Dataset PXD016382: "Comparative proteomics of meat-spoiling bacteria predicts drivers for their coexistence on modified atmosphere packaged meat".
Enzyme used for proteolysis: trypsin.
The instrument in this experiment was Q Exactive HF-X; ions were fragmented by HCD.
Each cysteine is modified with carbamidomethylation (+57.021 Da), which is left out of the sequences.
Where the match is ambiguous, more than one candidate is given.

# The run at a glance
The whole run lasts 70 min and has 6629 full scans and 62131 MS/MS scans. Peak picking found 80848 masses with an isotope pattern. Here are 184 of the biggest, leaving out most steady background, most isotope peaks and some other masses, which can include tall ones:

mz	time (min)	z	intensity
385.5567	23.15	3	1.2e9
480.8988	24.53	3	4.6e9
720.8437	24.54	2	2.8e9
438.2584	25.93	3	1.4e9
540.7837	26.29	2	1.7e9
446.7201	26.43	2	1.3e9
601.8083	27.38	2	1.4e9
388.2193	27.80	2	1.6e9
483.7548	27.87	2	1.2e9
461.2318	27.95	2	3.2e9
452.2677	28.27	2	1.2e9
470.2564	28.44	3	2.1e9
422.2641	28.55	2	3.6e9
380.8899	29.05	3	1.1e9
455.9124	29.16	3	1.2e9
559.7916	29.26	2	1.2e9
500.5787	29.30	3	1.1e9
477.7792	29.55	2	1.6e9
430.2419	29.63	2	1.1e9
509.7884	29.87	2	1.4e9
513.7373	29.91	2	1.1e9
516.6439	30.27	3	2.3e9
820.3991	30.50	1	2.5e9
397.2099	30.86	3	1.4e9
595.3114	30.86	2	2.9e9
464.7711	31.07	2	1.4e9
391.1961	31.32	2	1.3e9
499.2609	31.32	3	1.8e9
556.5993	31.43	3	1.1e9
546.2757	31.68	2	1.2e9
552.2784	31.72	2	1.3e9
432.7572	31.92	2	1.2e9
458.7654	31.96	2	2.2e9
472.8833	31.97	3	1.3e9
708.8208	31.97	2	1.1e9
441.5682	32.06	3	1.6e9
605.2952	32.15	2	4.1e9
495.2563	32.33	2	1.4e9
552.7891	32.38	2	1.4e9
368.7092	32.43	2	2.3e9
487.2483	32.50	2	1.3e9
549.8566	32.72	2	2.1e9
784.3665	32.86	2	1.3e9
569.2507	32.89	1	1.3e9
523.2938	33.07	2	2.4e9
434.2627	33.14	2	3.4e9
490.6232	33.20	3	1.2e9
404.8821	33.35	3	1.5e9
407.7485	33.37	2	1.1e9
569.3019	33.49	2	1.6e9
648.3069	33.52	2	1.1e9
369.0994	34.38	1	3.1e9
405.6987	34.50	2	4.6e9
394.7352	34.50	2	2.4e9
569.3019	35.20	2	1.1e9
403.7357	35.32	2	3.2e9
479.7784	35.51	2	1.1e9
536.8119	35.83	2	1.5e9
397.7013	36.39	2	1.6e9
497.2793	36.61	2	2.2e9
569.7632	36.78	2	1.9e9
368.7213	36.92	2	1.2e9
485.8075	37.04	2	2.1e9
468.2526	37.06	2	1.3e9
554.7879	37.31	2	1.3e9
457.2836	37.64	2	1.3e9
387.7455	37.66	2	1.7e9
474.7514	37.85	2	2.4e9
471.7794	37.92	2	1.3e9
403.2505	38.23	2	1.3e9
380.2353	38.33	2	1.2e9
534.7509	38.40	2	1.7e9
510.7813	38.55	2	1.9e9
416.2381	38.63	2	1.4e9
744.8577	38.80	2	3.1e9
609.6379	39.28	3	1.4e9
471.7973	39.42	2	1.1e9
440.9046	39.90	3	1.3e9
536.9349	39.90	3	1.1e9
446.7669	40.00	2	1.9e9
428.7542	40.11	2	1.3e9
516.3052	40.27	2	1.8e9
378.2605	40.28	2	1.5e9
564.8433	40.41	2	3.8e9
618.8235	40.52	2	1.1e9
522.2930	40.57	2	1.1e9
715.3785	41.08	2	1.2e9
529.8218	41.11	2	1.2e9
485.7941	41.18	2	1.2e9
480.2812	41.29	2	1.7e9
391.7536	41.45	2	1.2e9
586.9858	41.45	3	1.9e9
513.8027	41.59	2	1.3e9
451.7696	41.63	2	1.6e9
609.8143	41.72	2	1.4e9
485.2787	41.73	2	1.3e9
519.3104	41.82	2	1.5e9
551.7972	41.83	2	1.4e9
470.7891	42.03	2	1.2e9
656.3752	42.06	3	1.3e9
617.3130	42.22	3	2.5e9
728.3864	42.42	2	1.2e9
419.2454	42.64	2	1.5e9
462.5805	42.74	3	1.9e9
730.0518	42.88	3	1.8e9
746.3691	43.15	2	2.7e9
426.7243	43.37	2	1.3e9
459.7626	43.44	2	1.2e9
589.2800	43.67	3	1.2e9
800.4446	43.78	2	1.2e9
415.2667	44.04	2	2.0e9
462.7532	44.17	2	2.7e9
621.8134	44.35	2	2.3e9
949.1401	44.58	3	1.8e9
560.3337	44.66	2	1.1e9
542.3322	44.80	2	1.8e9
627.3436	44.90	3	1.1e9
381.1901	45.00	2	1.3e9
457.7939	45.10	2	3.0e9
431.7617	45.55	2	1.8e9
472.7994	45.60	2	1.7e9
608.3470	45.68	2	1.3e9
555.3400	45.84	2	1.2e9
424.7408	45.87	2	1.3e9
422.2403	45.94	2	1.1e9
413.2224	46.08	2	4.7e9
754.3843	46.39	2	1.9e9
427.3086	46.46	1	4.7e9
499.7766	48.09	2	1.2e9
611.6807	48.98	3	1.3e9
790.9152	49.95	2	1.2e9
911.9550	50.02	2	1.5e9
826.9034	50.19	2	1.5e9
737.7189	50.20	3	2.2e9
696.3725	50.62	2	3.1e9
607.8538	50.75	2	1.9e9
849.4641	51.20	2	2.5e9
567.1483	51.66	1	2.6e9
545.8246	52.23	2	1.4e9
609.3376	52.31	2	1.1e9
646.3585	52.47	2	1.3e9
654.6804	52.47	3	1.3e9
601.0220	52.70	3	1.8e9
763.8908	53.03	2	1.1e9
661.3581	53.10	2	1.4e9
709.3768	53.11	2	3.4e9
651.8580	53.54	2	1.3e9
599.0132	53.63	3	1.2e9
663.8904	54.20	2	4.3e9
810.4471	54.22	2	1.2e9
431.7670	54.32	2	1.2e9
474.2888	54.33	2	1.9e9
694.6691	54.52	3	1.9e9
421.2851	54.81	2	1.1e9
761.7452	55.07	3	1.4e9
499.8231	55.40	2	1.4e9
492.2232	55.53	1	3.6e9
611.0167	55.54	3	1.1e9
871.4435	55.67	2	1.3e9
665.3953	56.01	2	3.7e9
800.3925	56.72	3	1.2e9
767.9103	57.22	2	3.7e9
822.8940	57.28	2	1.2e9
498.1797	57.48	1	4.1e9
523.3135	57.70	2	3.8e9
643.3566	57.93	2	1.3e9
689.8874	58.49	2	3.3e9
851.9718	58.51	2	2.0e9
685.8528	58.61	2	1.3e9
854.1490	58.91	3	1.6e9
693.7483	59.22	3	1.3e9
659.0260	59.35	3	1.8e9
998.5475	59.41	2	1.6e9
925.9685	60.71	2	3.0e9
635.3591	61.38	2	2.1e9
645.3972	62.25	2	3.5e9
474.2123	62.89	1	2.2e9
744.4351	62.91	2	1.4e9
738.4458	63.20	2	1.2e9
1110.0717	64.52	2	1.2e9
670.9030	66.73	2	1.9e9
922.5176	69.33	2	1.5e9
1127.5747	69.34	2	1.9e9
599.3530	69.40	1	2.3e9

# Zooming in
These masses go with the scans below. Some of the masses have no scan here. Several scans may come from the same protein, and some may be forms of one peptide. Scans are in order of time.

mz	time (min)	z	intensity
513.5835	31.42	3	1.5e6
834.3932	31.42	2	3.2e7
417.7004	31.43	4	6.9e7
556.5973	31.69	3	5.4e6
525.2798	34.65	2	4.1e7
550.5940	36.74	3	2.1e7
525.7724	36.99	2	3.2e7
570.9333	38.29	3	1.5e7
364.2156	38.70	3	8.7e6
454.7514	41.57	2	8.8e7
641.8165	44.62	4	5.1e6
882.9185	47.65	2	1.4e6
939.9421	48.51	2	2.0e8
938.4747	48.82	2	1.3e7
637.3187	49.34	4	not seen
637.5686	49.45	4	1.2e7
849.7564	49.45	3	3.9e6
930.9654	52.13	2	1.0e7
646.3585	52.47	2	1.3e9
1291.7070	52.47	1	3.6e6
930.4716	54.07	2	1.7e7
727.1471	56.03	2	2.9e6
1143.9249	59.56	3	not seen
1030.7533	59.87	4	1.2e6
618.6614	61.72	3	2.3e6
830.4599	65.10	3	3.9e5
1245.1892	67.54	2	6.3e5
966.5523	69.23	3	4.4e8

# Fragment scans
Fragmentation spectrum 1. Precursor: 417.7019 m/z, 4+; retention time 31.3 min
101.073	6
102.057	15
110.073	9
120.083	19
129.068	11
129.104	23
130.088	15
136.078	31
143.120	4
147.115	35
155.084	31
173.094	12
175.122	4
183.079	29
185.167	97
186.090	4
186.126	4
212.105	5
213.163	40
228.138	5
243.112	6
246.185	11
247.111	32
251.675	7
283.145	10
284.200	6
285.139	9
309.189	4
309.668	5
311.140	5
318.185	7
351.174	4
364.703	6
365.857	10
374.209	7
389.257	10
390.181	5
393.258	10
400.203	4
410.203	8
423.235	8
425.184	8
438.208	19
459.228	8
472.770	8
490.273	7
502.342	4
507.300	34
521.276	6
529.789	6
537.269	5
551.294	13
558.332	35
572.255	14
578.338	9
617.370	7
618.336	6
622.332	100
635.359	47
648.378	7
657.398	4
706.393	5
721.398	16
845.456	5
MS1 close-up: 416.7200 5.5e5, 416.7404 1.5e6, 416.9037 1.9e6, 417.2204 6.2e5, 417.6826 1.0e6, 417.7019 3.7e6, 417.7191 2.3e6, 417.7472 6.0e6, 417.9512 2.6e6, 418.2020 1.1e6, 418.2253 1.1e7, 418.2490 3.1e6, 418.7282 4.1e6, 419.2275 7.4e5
Likeliest peptide: EYFHETDEDINKK
Conf.: 99%
From: Triosephosphate isomerase (tpiA, A0AAW9K5N2)
Assigned peaks:
102.06  a1
110.07  imm. H
120.08  imm. F
129.10  y1-H2O
130.09  y1-NH3
136.08  imm. Y
147.12  y1
251.68  y4++
309.19  y5++
364.70  y6-H2O++
389.26  y3
410.20  y10+++
459.23  y11+++
502.34  y4
537.27  y9-H2O++
617.37  y5
Looks chimeric with: EAGANFVK (2+), giving y2 246.19, y3 393.26, y4 507.30, y5 578.34, y6 635.36

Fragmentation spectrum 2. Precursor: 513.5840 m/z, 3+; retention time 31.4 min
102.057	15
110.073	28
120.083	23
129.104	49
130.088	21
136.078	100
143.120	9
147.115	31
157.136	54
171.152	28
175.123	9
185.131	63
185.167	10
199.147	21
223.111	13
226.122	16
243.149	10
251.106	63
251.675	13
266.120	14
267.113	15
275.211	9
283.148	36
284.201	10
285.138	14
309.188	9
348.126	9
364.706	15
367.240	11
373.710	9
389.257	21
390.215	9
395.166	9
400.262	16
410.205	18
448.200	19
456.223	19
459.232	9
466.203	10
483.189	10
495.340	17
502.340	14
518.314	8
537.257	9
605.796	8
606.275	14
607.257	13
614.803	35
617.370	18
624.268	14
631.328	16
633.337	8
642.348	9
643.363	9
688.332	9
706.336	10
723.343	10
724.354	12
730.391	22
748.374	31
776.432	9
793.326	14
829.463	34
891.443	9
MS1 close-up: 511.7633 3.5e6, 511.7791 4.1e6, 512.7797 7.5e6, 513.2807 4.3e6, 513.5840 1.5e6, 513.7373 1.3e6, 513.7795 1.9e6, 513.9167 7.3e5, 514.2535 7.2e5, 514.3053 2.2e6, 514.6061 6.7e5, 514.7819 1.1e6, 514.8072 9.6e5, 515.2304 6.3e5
Relative to scan 1, the neutral mass is about 129.05 Da lighter. The two peak together, so the shorter may have broken off the longer in the ion source. Recurring here: scan 1's y1, y3, y4, y4++, y5, y5++ and y10+++.
Likeliest peptide: YFHETDEDINKK
Conf.: 99%
From: Triosephosphate isomerase (tpiA, A0AAW9K5N2)
Assigned peaks:
102.06  imm. E
110.07  imm. H
120.08  imm. F
129.10  y1-H2O
130.09  y1-NH3
136.08  imm. Y
147.12  y1
251.68  y4++
275.21  y2
283.15  a2
309.19  y5++
364.71  y6-H2O++
373.71  y6++
389.26  y3
410.21  y10+++
448.20  b3
483.19  int. HETD
502.34  y4
605.80  y10-H2O++
614.80  y10++
617.37  y5
688.33  y11++
793.33  b6

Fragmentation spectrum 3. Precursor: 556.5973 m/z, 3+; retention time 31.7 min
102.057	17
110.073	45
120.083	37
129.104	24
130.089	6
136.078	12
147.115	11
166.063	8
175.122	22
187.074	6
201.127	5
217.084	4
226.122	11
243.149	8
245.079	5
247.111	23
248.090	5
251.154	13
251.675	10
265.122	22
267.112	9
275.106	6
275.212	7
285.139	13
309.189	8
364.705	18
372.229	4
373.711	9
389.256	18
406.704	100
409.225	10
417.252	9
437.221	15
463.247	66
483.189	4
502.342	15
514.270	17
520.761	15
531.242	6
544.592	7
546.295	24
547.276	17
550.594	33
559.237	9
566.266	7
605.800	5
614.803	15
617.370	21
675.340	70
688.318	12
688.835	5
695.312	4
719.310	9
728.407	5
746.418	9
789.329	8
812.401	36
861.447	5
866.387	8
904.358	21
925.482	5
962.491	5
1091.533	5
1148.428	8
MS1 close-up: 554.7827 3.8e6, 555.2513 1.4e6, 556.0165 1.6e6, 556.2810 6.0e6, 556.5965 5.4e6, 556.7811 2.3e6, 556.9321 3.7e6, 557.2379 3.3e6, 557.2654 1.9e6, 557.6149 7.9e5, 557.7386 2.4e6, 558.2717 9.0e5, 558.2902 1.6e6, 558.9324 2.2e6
Same neutral mass as scan 1, at another charge and at about the same time. The peaks in common include scan 1's y1, y3, y4, y4++, y5 and y5++.
Likeliest peptide: EYFHETDEDINKK
Conf.: 99%
From: Triosephosphate isomerase (tpiA, A0AAW9K5N2)
Assigned peaks:
102.06  a1
110.07  imm. H
120.08  imm. F
129.10  y1-H2O
130.09  y1-NH3
136.08  imm. Y
147.12  y1
217.08  int. TD
243.15  int. NK
245.08  int. DE
251.68  y4++
265.12  a2
267.11  int. HE
275.11  b2-H2O
275.21  y2
285.14  int. FH
309.19  y5++
364.71  y6-H2O++
372.23  y3-NH3
373.71  y6++
389.26  y3
483.19  int. HETD
502.34  y4
550.59  precursor-H2O+++
559.24  b4-H2O
605.80  y10-H2O++
614.80  y10++
617.37  y5
728.41  y6-H2O
746.42  y6
789.33  b6-H2O
861.45  y7
904.36  b7-H2O
962.49  y8
1091.53  y9
1148.43  b9-H2O
Looks chimeric with: ADIHEELER (2+), giving y1 175.12, b2 187.07, y3 417.25, b4 437.22, y4 546.30, b5 566.27, y5 675.34, b6 695.31, y6 812.40, y7 925.48

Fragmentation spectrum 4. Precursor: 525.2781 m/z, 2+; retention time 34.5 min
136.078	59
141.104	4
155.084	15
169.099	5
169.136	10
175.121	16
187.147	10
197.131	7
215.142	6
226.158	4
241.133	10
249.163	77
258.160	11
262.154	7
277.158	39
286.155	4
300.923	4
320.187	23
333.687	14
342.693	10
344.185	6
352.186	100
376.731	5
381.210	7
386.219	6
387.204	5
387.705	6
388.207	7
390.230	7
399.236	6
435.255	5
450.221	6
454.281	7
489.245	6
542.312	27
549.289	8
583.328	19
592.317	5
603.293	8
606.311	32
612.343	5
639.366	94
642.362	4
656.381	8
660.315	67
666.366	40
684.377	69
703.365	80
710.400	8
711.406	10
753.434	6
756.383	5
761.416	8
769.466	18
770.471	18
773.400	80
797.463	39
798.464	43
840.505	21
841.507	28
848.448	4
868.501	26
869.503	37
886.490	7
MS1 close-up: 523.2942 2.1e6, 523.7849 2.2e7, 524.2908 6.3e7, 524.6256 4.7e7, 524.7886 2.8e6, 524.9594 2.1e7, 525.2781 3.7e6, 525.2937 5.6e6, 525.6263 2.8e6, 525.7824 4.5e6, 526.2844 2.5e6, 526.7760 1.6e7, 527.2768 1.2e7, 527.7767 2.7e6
Likeliest peptide: YLIGNGQER
Conf.: 99%
From: Alpha,alpha-phosphotrehalase (treC, A0AAW9K4P6)
Assigned peaks:
136.08  imm. Y
175.12  y1
249.16  a2
277.16  b2
286.16  y2-H2O
387.20  y7++
489.25  y4
603.29  y5
660.32  y6
773.40  y7
886.49  y8
Looks chimeric with: TRPVETLAPGVM(ox)QR (3+), giving b2 258.16, y3 450.22, b4 454.28, y4 549.29, b5 583.33, y5 606.31, b6 684.38, y6 703.37, b7 797.46, b8 868.50

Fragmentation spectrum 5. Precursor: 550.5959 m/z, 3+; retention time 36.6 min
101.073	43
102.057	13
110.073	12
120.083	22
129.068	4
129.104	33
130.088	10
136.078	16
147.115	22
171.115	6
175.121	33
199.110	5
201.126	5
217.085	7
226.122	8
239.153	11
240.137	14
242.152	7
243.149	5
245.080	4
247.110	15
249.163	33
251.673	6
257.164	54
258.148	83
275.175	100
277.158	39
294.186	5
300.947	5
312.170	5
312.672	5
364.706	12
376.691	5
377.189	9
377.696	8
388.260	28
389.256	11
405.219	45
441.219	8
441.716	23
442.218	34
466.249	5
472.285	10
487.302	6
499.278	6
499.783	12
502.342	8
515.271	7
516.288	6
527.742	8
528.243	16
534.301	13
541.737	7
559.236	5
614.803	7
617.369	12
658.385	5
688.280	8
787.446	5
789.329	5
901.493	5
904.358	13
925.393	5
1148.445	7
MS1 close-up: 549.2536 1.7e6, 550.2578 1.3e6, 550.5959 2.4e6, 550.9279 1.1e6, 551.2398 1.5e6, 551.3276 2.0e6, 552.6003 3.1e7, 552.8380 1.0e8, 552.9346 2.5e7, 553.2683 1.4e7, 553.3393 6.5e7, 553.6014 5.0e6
Likeliest peptide: E(-h2o)YFHETDEDINKK
Conf.: 45%
Not ruled out: EYFHETDE(-h2o)DINKK (confidence 15%); EYFHE(-h2o)TDEDINKK (confidence 5%)
Same sequence; the site is what is uncertain.
From: Triosephosphate isomerase (tpiA, A0AAW9K5N2), if the peptide is right
Assigned peaks for the first candidate:
102.06  imm. E
110.07  imm. H
120.08  imm. F
129.10  y1-H2O
130.09  y1-NH3
136.08  imm. Y
147.12  y1
247.11  a2
251.67  y4++
364.71  y6-H2O++
389.26  y3
502.34  y4
559.24  b4
614.80  y10++
617.37  y5
688.28  b5
789.33  b6
904.36  b7

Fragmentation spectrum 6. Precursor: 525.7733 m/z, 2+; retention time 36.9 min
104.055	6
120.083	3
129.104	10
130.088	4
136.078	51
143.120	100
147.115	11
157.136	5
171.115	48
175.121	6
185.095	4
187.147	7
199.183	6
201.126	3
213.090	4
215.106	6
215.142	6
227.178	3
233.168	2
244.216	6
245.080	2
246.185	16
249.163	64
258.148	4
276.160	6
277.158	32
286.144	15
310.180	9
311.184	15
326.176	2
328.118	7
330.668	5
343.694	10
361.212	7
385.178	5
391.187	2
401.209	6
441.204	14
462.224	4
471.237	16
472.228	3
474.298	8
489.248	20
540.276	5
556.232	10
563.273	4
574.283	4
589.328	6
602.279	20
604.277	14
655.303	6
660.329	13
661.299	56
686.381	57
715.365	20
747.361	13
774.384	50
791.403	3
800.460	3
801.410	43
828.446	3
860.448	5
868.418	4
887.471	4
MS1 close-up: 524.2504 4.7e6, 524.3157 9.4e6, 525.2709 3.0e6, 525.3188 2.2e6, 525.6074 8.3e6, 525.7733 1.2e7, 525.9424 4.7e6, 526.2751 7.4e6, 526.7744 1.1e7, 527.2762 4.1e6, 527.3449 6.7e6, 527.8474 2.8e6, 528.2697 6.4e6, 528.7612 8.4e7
Against scan 4, this peptide measures about 0.99 Da heavier. Recurring here: scan 4's b2, y1 and y4. Moved by the same mass: that scan's y5 to 604.28, y6 to 661.30, y7 to 774.38, y8 to 887.47.
Likeliest peptide: YLIGN(deam)GQER
Conf.: 99%
From: Alpha,alpha-phosphotrehalase (treC, A0AAW9K4P6)
Assigned peaks:
136.08  imm. Y
175.12  y1
249.16  a2
277.16  b2
286.14  int. IGN(deam)
471.24  y4-H2O
489.25  y4
604.28  y5
661.30  y6
774.38  y7
887.47  y8

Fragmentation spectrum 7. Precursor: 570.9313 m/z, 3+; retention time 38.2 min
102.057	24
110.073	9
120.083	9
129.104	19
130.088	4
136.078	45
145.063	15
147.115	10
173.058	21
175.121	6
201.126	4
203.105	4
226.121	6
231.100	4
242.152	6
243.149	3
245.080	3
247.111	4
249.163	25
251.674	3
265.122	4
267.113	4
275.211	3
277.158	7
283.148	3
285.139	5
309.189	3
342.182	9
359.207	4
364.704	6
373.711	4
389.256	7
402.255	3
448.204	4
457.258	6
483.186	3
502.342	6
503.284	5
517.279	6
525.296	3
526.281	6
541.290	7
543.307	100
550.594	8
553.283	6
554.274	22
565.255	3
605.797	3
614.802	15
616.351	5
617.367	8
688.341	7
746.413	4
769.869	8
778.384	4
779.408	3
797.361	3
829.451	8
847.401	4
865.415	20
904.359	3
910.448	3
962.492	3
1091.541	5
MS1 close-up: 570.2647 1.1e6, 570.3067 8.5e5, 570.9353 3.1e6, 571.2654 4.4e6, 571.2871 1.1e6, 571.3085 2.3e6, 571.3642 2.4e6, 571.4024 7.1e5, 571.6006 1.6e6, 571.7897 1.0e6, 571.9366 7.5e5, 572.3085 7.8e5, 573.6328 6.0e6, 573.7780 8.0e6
Relative to scan 1, this peptide measures about 42.99 Da heavier. The peaks in common include scan 1's y1, y3, y4, y4++, y5 and y5++.
Likeliest peptide: (carb)-EYFHETDEDINKK
Conf.: 90%
From: Triosephosphate isomerase (tpiA, A0AAW9K5N2)
Assigned peaks:
102.06  imm. E
110.07  imm. H
120.08  imm. F
129.10  y1-H2O
130.09  y1-NH3
136.08  imm. Y
145.06  a1
147.12  y1
173.06  b1
251.67  y4++
275.21  y2
309.19  y5++
364.70  y6-H2O++
373.71  y6++
389.26  y3
448.20  int. YFH
502.34  y4
565.26  precursor-NH3+++
605.80  y10-H2O++
614.80  y10++
617.37  y5
688.34  y11++
746.41  y6
769.87  y12++
962.49  y8
1091.54  y9

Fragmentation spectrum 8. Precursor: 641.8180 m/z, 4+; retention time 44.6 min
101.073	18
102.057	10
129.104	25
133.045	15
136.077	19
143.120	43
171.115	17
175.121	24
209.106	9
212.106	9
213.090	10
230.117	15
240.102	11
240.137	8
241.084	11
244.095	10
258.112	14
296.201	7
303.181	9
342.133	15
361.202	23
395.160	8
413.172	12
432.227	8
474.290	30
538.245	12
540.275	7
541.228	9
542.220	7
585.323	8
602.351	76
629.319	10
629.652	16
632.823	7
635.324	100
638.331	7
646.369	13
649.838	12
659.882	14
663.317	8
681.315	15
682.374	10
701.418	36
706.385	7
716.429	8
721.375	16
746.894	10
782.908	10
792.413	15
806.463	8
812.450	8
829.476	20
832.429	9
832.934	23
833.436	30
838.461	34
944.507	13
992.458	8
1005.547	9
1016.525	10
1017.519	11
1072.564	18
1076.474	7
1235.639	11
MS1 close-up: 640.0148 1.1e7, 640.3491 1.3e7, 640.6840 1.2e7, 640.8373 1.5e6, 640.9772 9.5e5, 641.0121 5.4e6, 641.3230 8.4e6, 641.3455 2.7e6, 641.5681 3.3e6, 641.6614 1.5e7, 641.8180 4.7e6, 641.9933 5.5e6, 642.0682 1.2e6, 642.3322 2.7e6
Likeliest peptide: AHAIFKN(deam)GM(ox)TPIICCGETLEQR with an M+1 precursor
Conf.: 80%
From: Triosephosphate isomerase (tpiA, A0AAW9K5N2), if the peptide is right
Assigned peaks:
101.07  imm. Q
102.06  imm. E
133.05  imm. C(cam)
175.12  y1
209.11  b2
303.18  y2
432.23  y3
646.37  y5
649.84  b12++
681.32  y11-NH3++
706.39  b13++
832.43  y7
833.44  y7 isotope
992.46  y8

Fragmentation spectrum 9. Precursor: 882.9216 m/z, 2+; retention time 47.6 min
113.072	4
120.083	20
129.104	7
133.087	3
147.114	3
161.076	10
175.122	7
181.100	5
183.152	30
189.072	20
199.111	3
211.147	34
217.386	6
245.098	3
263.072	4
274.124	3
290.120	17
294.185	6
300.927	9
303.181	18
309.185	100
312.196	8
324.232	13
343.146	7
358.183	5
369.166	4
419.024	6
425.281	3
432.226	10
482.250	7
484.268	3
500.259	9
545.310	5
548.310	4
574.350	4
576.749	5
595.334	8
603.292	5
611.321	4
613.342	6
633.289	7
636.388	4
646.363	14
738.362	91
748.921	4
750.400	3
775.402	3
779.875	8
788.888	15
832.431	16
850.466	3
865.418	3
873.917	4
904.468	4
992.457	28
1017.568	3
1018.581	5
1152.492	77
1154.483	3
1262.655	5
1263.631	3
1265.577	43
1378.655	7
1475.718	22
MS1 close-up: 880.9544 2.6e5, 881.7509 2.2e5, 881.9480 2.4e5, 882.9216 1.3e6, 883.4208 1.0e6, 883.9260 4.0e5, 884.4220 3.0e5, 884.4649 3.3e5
Likeliest peptide: GMTPIICCGETLEQR
Conf.: 99%
From: Triosephosphate isomerase (tpiA, A0AAW9K5N2)
Assigned peaks:
161.08  a2
175.12  y1
181.10  int. TP-H2O
183.15  int. PI-CO
189.07  b2
199.11  int. TP
211.15  int. PI
274.12  int. IC
290.12  b3
294.19  int. TPI-H2O
303.18  y2
312.20  int. TPI
324.23  int. PII
369.17  b4-H2O
425.28  int. TPII
432.23  y3
482.25  b5-H2O
484.27  int. PIIC
500.26  b5
545.31  y4
576.75  y9++
595.33  b6-H2O
613.34  b6
633.29  y10++
646.36  y5
738.36  y12++
775.40  y6
779.88  y13-H2O++
788.89  y13++
832.43  y7
873.92  precursor-H2O++
992.46  y8
1152.49  y9
1265.58  y10
1378.66  y11
1475.72  y12

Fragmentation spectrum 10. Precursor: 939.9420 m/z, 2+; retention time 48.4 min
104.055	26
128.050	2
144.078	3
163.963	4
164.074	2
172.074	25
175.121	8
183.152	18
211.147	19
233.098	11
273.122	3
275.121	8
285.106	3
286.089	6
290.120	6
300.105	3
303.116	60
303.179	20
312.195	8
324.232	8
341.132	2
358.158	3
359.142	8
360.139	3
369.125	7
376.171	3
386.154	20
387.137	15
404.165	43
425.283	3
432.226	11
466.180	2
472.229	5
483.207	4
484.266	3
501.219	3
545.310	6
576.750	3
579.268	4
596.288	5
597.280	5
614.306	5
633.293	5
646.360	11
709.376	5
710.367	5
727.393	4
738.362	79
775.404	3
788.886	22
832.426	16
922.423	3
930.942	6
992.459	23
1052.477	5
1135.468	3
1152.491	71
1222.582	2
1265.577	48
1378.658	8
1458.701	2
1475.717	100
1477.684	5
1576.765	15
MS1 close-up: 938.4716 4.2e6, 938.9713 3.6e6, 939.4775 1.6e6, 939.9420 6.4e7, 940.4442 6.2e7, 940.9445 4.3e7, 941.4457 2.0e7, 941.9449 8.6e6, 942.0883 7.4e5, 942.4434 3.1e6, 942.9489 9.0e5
Relative to scan 9, the neutral mass is about 114.04 Da heavier. Recurring here: that scan's y9, y9++, y10, y10++, y11, y12, y12++ and y13++. Shifted by that mass: that scan's b2 to 303.12 (b3 here), b3 to 404.17 (b4 here), b5 to 614.31 (b6 here), b6 to 727.39 (b7 here).
Likeliest peptide: NGMTPIICCGETLEQR
Conf.: 99%
From: Triosephosphate isomerase (tpiA, A0AAW9K5N2)
Assigned peaks:
104.06  imm. M
144.08  a2
172.07  b2
175.12  y1
183.15  int. PI-CO
211.15  int. PI
233.10  int. MT
275.12  a3
285.11  b3-H2O
286.09  b3-NH3
290.12  int. GMT
303.12  b3
303.18  y2
312.20  int. TPI
324.23  int. PII
376.17  a4
386.15  b4-H2O
387.14  b4-NH3
404.17  b4
425.28  int. TPII
432.23  y3
483.21  b5-H2O
484.27  int. PIIC
501.22  b5
545.31  y4
576.75  y9++
596.29  b6-H2O
597.28  b6-NH3
614.31  b6
633.29  y10++
646.36  y5
709.38  b7-H2O
710.37  b7-NH3
727.39  b7
738.36  y12++
775.40  y6
788.89  y13++
832.43  y7
930.94  precursor-H2O++
992.46  y8
1135.47  y9-NH3
1152.49  y9
1265.58  y10
1378.66  y11
1458.70  y12-NH3
1475.72  y12
1576.77  y13

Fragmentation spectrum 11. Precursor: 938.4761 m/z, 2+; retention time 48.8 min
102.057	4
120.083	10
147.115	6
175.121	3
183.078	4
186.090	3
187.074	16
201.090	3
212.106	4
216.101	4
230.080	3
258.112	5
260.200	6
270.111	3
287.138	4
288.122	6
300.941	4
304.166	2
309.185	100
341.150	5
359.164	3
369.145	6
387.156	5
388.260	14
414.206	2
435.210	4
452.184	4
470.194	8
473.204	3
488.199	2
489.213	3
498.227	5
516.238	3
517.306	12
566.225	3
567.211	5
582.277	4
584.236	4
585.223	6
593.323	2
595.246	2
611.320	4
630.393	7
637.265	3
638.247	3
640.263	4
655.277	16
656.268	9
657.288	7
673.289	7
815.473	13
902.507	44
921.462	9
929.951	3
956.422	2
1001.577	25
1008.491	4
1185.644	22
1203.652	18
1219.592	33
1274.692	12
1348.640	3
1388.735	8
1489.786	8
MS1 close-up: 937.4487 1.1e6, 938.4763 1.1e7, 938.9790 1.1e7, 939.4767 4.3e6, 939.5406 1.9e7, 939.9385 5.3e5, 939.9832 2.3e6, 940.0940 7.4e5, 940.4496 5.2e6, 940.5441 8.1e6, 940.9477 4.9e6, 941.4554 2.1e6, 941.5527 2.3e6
Likeliest peptide: EAGETNAW(ox)VSGQIEGALK
Conf.: 90%
From: Triosephosphate isomerase (tpiA, A0AAW9K5N2)
Assigned peaks:
102.06  a1
147.12  y1
183.08  b2-H2O
186.09  int. NA
187.07  int. GE
201.09  b2
216.10  int. TN
258.11  b3
260.20  y2
270.11  int. GET-H2O
287.14  int. TNA
288.12  int. GET
359.16  a4
369.15  b4-H2O
387.16  b4
388.26  y4
470.19  b5-H2O
489.21  int. TNAW(ox)
517.31  y5
584.24  b6-H2O
585.22  b6-NH3
593.32  y11-H2O++
630.39  y6
655.28  b7-H2O
673.29  b7
815.47  y8
902.51  y9
929.95  precursor-NH3++
956.42  b9-H2O
1001.58  y10
1185.64  y11-H2O
1203.65  y11
1274.69  y12
1388.74  y13
1489.79  y14

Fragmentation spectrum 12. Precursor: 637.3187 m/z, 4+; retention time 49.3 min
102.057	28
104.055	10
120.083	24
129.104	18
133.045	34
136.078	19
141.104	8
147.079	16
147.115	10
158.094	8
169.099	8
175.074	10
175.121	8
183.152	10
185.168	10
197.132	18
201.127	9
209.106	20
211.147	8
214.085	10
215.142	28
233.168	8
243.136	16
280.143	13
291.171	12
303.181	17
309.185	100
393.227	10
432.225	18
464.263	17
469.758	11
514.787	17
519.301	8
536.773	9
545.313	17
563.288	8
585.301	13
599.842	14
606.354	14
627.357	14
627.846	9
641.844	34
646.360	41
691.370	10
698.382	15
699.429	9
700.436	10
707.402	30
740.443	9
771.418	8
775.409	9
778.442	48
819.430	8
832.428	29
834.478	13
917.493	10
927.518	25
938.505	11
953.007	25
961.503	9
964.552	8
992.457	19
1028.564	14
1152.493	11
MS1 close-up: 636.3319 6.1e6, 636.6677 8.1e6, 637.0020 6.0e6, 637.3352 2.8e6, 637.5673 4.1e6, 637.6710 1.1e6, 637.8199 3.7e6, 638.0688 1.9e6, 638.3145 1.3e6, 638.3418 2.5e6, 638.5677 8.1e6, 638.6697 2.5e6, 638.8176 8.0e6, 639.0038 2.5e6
Relative to scan 10, this peptide measures about 667.38 Da heavier. Shared peaks include scan 10's y2, y3, y4, y5, y6, y7, y8 and y9.
Likeliest peptide: AHAIFKNGMTPIICCGETLEQR
Conf.: 90%
From: Triosephosphate isomerase (tpiA, A0AAW9K5N2)
Assigned peaks:
102.06  imm. E
104.06  imm. M
120.08  imm. F
133.05  imm. C(cam)
158.09  y1-NH3
175.12  y1
209.11  b2
280.14  b3
303.18  y2
393.23  b4
432.23  y3
545.31  y4
585.30  y20++++
646.36  y5
775.41  y6
832.43  y7
992.46  y8
1152.49  y9
Looks chimeric with: KMNVLLMEEQTDALSGK (3+), giving y1 147.12, y3 291.17, y7 691.37, b6 699.43, y8 819.43

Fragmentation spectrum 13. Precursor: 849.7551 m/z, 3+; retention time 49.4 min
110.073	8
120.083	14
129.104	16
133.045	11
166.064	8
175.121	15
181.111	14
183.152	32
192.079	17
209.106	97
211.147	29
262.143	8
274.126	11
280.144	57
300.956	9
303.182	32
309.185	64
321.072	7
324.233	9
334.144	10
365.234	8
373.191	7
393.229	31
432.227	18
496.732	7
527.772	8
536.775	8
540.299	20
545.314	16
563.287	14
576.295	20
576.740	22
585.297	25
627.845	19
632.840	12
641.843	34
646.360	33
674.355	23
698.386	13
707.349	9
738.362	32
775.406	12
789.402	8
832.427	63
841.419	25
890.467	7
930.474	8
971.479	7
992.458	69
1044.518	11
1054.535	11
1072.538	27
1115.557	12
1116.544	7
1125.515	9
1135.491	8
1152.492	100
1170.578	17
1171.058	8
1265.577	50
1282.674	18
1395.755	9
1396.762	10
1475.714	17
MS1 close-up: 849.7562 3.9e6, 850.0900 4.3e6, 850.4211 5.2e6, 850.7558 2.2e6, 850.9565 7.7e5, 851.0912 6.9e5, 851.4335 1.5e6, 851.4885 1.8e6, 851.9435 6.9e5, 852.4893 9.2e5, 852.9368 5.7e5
Compared with scan 12, the neutral mass is about 1.00 Da heavier. The peaks in common include scan 12's y2, y3, y4, y5, y6, y7, y8 and y9.
Likeliest peptide: AHAIFKN(deam)GMTPIICCGETLEQR
Conf.: 95%
From: Triosephosphate isomerase (tpiA, A0AAW9K5N2)
Assigned peaks:
110.07  imm. H
120.08  imm. F
133.05  imm. C(cam)
175.12  y1
181.11  a2
183.15  int. PI-CO
209.11  b2
211.15  int. PI
274.13  int. IC
280.14  b3
303.18  y2
321.07  int. CC
324.23  int. PII
365.23  a4
393.23  b4
432.23  y3
496.73  y8++
527.77  b10-H2O++
536.78  b10++
540.30  b5
545.31  y4
576.30  b11-H2O++
585.30  b11++
632.84  b12-H2O++
641.84  b12++
646.36  y5
698.39  b13++
738.36  y12++
775.41  y6
832.43  y7
992.46  y8
1054.54  b10-H2O
1072.54  b10
1152.49  y9
1265.58  y10
1282.67  b12
1395.76  b13
1396.76  b13 isotope
1475.71  y12

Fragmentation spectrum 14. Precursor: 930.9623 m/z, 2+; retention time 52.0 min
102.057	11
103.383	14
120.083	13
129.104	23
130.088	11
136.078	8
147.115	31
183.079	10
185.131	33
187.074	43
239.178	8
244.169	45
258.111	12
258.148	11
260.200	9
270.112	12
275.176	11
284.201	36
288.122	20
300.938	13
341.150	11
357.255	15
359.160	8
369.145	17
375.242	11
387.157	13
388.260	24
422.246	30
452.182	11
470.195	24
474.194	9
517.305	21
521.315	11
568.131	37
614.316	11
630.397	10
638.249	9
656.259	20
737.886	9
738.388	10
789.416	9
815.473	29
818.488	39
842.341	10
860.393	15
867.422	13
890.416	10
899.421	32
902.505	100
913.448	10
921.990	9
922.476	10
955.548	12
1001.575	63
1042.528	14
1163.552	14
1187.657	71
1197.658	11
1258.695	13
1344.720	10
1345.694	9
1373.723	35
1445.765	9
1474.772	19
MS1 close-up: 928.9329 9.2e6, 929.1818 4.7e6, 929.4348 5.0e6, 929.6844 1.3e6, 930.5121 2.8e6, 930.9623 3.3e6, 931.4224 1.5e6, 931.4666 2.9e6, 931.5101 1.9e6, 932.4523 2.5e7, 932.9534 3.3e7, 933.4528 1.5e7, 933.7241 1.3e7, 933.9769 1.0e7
Compared with scan 11, the neutral mass is about 15.03 Da lighter. The peaks in common include scan 11's b4, y1, y2, y4, y5, y8, y9 and y10. Shifted by that mass: scan 11's y13 to 1373.72, y14 to 1474.77.
Likeliest peptide: EAGETN(deam)AWVSGQIEGALK
Conf.: 99%
From: Triosephosphate isomerase (tpiA, A0AAW9K5N2)
Assigned peaks:
102.06  a1
129.10  y1-H2O
130.09  y1-NH3
147.12  y1
183.08  b2-H2O
185.13  int. AL
187.07  int. GE
258.11  b3
260.20  y2
270.11  int. GET-H2O
288.12  int. GET
359.16  a4
369.15  b4-H2O
387.16  b4
388.26  y4
470.20  b5-H2O
517.31  y5
656.26  b7-H2O
737.89  y14++
738.39  y14++ isotope
815.47  y8
842.34  b8-H2O
902.51  y9
1001.58  y10
1187.66  y11
1258.70  y12
1373.72  y13
1474.77  y14

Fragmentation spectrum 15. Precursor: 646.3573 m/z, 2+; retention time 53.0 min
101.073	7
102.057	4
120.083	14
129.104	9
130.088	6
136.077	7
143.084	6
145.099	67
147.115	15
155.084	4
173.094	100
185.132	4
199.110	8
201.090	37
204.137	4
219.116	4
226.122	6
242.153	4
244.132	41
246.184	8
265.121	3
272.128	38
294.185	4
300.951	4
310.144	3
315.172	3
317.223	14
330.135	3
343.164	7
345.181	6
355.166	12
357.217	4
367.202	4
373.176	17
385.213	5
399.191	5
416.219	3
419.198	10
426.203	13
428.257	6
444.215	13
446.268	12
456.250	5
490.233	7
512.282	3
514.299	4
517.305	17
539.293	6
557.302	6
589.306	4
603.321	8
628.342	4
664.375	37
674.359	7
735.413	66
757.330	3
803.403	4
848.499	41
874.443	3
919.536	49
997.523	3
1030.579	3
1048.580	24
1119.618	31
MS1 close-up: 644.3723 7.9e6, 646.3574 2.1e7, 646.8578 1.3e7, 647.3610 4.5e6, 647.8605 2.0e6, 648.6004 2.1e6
Likeliest peptide: TAAEALAFAEAVK
Conf.: 99%
From: Triosephosphate isomerase (tpiA, A0AAW9K5N2)
Assigned peaks:
102.06  imm. E
120.08  imm. F
129.10  y1-H2O
130.09  y1-NH3
143.08  int. AA
145.10  a2
147.12  y1
155.08  b2-H2O
173.09  b2
185.13  int. AL
201.09  int. AE
219.12  int. AF
226.12  b3-H2O
244.13  b3
246.18  y2
272.13  int. AAE
317.22  y3
343.16  int. AAEA
345.18  a4
355.17  b4-H2O
373.18  b4
385.21  int. AEAL
416.22  a5
419.20  int. AFAE
426.20  b5-H2O
428.26  y4-H2O
444.22  b5
446.27  y4
517.31  y5
539.29  b6-H2O
557.30  b6
628.34  b7
664.38  y6
735.41  y7
848.50  y8
919.54  y9
1030.58  y10-H2O
1048.58  y10
1119.62  y11

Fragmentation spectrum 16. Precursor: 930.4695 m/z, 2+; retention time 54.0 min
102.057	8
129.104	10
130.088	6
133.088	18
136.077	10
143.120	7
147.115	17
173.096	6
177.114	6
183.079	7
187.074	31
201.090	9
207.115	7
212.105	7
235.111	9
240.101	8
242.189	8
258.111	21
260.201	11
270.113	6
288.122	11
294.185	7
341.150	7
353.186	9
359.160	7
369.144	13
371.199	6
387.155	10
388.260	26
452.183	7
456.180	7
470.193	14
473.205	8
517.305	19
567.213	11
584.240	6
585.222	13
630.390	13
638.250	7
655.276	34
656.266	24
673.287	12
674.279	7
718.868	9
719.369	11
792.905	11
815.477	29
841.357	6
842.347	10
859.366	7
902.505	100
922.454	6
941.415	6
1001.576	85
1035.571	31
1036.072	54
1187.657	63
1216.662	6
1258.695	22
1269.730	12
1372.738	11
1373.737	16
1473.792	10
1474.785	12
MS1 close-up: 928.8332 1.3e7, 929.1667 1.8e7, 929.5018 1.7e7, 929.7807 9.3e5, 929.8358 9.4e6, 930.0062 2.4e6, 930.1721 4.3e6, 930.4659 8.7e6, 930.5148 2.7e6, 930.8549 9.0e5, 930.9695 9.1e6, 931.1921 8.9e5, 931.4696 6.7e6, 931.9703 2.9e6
Against scan 14, this peptide measures about 0.99 Da lighter. Recurring here: scan 14's y2, y4, y5, y8, y9, y10, y11 and y12. Moved by the same mass: that scan's y13 to 1372.74, y14 to 1473.79.
Likeliest peptide: EAGETNAWVSGQIEGALK
Conf.: 99%
From: Triosephosphate isomerase (tpiA, A0AAW9K5N2)
Assigned peaks:
102.06  a1
129.10  y1-H2O
130.09  y1-NH3
147.12  y1
173.10  a2
183.08  b2-H2O
187.07  int. GE
201.09  b2
240.10  b3-H2O
242.19  y2-H2O
258.11  b3
260.20  y2
270.11  int. GET-H2O
288.12  int. GET
353.19  int. QIE-H2O
359.16  a4
369.14  b4-H2O
371.20  int. QIE
387.16  b4
388.26  y4
470.19  b5-H2O
517.31  y5
584.24  b6-H2O
585.22  b6-NH3
630.39  y6
655.28  b7-H2O
656.27  b7-NH3
673.29  b7
815.48  y8
841.36  b8-H2O
842.35  b8-NH3
859.37  b8
902.51  y9
941.42  b9-NH3
1001.58  y10
1187.66  y11
1258.70  y12
1372.74  y13
1373.74  y13 isotope
1473.79  y14
1474.79  y14 isotope

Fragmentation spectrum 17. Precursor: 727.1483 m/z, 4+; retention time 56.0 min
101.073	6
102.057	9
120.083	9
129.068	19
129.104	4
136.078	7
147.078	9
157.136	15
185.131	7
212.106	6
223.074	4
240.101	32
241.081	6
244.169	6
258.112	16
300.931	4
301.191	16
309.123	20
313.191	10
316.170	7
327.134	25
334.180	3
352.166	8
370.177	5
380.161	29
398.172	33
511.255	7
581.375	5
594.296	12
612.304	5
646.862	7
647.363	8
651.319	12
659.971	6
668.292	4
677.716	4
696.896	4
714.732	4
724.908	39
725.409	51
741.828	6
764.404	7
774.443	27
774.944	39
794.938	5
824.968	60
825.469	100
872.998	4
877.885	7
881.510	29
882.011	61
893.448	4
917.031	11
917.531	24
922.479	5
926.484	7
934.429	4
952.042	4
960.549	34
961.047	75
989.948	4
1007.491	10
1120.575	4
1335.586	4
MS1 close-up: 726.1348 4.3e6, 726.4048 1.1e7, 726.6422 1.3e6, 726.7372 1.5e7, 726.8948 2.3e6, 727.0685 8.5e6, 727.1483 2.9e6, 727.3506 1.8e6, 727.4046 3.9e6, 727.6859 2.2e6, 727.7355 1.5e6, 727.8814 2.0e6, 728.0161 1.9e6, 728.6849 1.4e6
Likeliest peptide: no reliable match

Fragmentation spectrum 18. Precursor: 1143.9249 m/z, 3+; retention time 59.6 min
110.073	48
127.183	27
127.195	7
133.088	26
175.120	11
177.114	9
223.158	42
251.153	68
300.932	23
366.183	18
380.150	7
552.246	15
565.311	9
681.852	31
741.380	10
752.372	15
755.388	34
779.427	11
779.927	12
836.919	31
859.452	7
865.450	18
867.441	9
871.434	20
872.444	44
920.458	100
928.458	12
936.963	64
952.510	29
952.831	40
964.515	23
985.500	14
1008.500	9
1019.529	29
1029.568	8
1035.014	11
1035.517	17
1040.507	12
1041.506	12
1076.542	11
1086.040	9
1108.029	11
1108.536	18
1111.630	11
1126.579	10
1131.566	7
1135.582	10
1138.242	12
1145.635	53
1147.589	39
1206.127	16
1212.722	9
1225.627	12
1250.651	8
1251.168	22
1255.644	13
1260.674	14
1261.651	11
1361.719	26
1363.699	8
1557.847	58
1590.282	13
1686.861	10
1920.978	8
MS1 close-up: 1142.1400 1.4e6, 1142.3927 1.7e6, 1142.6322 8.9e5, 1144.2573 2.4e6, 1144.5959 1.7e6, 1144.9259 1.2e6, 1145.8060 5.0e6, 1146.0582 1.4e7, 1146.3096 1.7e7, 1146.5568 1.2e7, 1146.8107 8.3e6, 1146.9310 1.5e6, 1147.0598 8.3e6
Likeliest peptide: HLN(deam)GETVLVFNHFYAEPVTIQVPEEYLNR
Conf.: 98%
From: Alpha,alpha-phosphotrehalase (treC, A0AAW9K4P6)
Assigned peaks:
110.07  imm. H
175.12  y1
223.16  a2
251.15  b2
366.18  b3
552.25  b5
565.31  y4
681.85  b12++
752.37  b7
755.39  b13++
779.43  y13++
779.93  y13++ isotope
836.92  b14++
865.45  b8
872.44  b15++
920.46  y7
928.46  b16-NH3++
936.96  b16++
964.52  b9
985.50  b17++
1019.53  y8
1035.01  b18++
1035.52  b18++ isotope
1076.54  b19-H2O++
1138.24  precursor-NH3+++
1147.59  y9
1206.13  b21++
1225.63  b11
1255.64  b22++
1260.67  y10
1361.72  y11
1557.85  y13
1590.28  y27++
1920.98  y16

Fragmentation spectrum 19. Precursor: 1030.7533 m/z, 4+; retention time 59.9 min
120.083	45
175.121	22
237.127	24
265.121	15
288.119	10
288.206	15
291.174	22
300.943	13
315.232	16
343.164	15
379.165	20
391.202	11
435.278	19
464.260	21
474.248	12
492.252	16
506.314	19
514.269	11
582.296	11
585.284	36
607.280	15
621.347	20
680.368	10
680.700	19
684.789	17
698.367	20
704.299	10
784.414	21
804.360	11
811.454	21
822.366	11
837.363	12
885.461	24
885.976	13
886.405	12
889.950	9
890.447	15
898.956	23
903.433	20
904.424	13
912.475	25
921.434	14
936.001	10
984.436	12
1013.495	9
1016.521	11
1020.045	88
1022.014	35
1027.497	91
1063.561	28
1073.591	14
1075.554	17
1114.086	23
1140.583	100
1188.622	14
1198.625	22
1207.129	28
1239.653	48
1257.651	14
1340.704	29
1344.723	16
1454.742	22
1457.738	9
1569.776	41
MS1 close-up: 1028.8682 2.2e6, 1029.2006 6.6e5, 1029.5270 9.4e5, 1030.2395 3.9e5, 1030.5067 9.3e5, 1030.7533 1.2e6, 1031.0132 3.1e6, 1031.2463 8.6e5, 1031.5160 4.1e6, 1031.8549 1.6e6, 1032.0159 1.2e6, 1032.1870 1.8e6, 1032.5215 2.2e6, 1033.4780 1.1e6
Likeliest peptide: ISAQNCYFEESGAFTGETSPAALNDLGVDYVIIGHSER with an M+2 precursor
Conf.: 90%
From: Triosephosphate isomerase (tpiA, A0AAW9K5N2)
Assigned peaks:
120.08  imm. F
175.12  y1
343.16  int. LND
391.20  y3
514.27  b5
582.30  int. PAALND
585.28  y5
680.37  y19+++
680.70  y19+++ isotope
698.37  y6
811.45  y7
837.36  b7
936.00  y17++
984.44  b8
1020.05  y19++
1063.56  y20++
1073.59  y9
1114.09  y21++
1188.62  y10
1207.13  y23++
1257.65  y24++
1344.72  y12

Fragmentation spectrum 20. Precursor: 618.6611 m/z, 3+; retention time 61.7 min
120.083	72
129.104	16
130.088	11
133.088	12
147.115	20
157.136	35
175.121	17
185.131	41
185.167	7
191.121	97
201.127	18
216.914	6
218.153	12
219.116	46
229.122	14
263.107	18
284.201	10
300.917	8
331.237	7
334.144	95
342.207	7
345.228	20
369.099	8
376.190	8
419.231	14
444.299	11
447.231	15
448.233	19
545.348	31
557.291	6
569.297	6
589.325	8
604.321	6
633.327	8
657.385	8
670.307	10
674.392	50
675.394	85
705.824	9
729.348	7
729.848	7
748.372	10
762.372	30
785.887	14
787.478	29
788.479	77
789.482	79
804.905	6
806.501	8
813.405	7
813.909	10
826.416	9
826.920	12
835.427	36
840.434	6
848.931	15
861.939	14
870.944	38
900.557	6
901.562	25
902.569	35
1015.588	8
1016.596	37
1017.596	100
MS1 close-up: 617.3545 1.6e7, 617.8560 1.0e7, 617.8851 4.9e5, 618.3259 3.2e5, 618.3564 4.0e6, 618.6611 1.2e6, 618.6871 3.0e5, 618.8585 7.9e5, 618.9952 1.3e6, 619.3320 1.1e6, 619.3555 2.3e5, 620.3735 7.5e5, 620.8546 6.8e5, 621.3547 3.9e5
Likeliest peptide: unidentified

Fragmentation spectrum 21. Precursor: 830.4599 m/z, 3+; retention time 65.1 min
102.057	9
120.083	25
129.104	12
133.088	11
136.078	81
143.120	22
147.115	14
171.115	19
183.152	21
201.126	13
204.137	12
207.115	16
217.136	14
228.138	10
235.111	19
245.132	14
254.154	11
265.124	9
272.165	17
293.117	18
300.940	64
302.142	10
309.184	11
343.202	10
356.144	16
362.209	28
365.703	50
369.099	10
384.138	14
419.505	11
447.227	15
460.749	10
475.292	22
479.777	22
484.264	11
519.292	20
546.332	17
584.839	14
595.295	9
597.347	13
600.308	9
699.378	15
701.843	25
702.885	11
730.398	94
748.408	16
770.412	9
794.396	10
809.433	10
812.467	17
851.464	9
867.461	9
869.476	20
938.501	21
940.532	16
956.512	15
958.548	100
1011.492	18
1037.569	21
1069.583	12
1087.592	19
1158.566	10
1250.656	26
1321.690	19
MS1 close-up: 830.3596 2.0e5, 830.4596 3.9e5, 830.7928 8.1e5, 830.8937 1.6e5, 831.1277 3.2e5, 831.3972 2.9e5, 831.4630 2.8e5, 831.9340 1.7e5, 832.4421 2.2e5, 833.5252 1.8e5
Likeliest peptide: GLTAEQVAVSVIAYEPIW(ox)AIGTGK
Conf.: 75%
From: Triosephosphate isomerase (tpiA, A0AAW9K5N2), if the peptide is right
Assigned peaks:
102.06  imm. E
129.10  y1-H2O
136.08  imm. Y
143.12  a2
147.12  y1
171.12  b2
204.14  y2
207.12  int. AY-CO
228.14  int. QV
235.11  int. AY
254.15  b3-H2O
265.12  int. YE-CO
272.17  b3
293.12  int. YE
343.20  b4
362.21  y4
365.70  y7-H2O++
475.29  y5
479.78  y9++
484.26  int. PIW(ox)A
546.33  y6
597.35  int. PIW(ox)AI
600.31  b6
699.38  b7
730.40  y7-H2O
748.41  y7
770.41  b8
851.46  b9-H2O
869.48  b9
938.50  b10-H2O
940.53  y9-H2O
956.51  b10
958.55  y9
1037.57  b11-H2O
1069.58  y10-H2O
1087.59  y10
1250.66  y11
1321.69  y12

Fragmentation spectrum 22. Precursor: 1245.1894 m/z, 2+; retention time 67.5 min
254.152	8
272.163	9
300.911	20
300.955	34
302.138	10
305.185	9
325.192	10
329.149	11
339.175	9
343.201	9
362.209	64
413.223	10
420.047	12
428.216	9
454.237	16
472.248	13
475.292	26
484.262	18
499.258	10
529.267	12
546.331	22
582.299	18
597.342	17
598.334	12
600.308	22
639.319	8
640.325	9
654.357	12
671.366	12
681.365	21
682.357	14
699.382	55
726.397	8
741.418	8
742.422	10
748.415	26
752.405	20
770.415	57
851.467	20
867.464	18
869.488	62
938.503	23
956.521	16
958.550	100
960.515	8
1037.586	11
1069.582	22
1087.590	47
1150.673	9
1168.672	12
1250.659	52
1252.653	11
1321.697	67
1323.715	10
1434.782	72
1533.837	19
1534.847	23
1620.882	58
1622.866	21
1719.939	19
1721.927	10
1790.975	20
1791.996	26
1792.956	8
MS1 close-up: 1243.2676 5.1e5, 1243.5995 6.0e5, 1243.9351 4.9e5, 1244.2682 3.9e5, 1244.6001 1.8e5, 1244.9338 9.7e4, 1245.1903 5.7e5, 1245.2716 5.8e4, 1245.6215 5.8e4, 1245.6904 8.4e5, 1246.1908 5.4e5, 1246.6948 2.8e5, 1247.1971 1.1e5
Likeliest peptide: GLTAEQVAVSVIAYEPIW(ox)AIGTGK
Conf.: 75%
From: Triosephosphate isomerase (tpiA, A0AAW9K5N2), if the peptide is right
Assigned peaks:
254.15  b3-H2O
272.16  b3
302.14  int. TAE
305.19  y3
325.19  b4-H2O
329.15  int. AEQ
343.20  b4
362.21  y4
413.22  int. PIW(ox)
428.22  int. AEQV
454.24  b5-H2O
472.25  b5
475.29  y5
484.26  int. PIW(ox)A
546.33  y6
582.30  b6-H2O
600.31  b6
681.37  b7-H2O
682.36  b7-NH3
699.38  b7
742.42  a8
748.42  y7
752.41  b8-H2O
770.42  b8
851.47  b9-H2O
869.49  b9
938.50  b10-H2O
956.52  b10
958.55  y9
1037.59  b11-H2O
1069.58  y10-H2O
1087.59  y10
1150.67  b12-H2O
1168.67  b12
1250.66  y11
1321.70  y12
1434.78  y13
1533.84  y14
1534.85  y14 isotope
1620.88  y15
1719.94  y16
1790.98  y17

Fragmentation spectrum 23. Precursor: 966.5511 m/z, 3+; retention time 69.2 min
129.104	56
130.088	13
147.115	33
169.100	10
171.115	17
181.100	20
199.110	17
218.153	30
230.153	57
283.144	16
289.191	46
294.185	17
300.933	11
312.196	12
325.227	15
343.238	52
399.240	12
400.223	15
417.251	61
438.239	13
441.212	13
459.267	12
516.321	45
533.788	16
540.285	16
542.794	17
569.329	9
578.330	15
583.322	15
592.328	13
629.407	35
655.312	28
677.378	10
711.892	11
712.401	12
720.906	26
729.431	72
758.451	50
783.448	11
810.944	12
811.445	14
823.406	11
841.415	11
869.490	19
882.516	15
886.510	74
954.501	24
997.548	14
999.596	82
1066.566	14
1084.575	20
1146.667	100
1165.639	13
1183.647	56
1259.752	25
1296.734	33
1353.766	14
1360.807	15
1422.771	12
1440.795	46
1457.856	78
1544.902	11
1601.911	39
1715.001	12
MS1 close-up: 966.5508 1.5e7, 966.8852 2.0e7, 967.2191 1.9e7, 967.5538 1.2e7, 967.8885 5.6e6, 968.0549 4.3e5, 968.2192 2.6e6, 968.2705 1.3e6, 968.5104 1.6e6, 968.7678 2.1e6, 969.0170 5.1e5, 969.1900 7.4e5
Likeliest peptide: TKIPANSAVDSVIGSPTLFLQELVQAAK
Conf.: 99%
From: Triosephosphate isomerase (tpiA, A0AAW9K5N2)
Assigned peaks:
129.10  y1-H2O
130.09  y1-NH3
147.12  y1
169.10  int. PA
171.12  int. AV
181.10  int. PT-H2O
199.11  int. PT
218.15  y2
230.15  b2
283.14  int. PAN
289.19  y3
294.19  int. PTL-H2O
312.20  int. PTL
325.23  b3-H2O
343.24  b3
399.24  y4-H2O
400.22  y4-NH3
417.25  y4
441.21  int. PANSA
459.27  int. PTLF
516.32  y5
533.79  b11-H2O++
540.29  int. PANSAV
542.79  b11++
583.32  b12-H2O++
592.33  b12++
629.41  y6
677.38  b14++
711.89  b15-H2O++
729.43  y13++
758.45  y7
783.45  b8
810.94  b17-H2O++
811.45  b17-H2O++ isotope
869.49  y8-NH3
882.52  b9
886.51  y8
997.55  b10
999.60  y9
1066.57  b11-H2O
1084.58  b11
1146.67  y10
1165.64  b12-H2O
1183.65  b12
1259.75  y11
1296.73  b13
1353.77  b14
1360.81  y12
1422.77  b15-H2O
1440.80  b15
1457.86  y13
1544.90  y14
1601.91  y15
1715.00  y16

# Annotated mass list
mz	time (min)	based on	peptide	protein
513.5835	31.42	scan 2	YFHETDEDINKK	tpiA
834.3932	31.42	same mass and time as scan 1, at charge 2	EYFHETDEDINKK	tpiA
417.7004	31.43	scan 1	EYFHETDEDINKK	tpiA
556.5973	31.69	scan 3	EYFHETDEDINKK	tpiA
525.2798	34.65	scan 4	YLIGNGQER	treC
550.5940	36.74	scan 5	E(-h2o)YFHETDEDINKK (only a guess)	tpiA, if the peptide is right
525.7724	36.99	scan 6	YLIGN(deam)GQER	treC
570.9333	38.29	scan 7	(carb)-EYFHETDEDINKK	tpiA
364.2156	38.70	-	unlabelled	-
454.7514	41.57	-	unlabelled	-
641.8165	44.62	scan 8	AHAIFKN(deam)GM(ox)TPIICCGETLEQR with an M+1 precursor (uncertain)	tpiA, if the peptide is right
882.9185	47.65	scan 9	GMTPIICCGETLEQR	tpiA
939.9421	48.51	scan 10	NGMTPIICCGETLEQR	tpiA
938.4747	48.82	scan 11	EAGETNAW(ox)VSGQIEGALK	tpiA
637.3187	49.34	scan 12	AHAIFKNGMTPIICCGETLEQR	tpiA
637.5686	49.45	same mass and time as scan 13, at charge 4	AHAIFKN(deam)GMTPIICCGETLEQR	tpiA
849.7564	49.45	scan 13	AHAIFKN(deam)GMTPIICCGETLEQR	tpiA
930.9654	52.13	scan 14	EAGETN(deam)AWVSGQIEGALK	tpiA
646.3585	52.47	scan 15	TAAEALAFAEAVK	tpiA
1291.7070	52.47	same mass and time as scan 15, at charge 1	TAAEALAFAEAVK	tpiA
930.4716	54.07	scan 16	EAGETNAWVSGQIEGALK	tpiA
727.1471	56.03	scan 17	unlabelled	-
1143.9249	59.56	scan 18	HLN(deam)GETVLVFNHFYAEPVTIQVPEEYLNR	treC
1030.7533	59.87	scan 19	ISAQNCYFEESGAFTGETSPAALNDLGVDYVIIGHSER with an M+2 precursor	tpiA
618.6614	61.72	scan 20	unlabelled	-
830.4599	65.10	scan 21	GLTAEQVAVSVIAYEPIW(ox)AIGTGK (uncertain)	tpiA, if the peptide is right
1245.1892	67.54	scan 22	GLTAEQVAVSVIAYEPIW(ox)AIGTGK (uncertain)	tpiA, if the peptide is right
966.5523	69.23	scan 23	TKIPANSAVDSVIGSPTLFLQELVQAAK	tpiA

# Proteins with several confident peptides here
- Scans 1, 2, 3, 7, 9, 10, 11, 12, 13, 14, 15, 16, 19 and 23: 9 peptides of Triosephosphate isomerase (tpiA, A0AAW9K5N2). These scans cover residues 15-55, 61-98 and 100-152 of its 251 residues. Scans 5, 8, 21 and 22 may belong here too.
- Scans 4, 6 and 18: 2 peptides of Alpha,alpha-phosphotrehalase (treC, A0AAW9K4P6). These scans cover residues 492-520 and 524-532 of its 552 residues.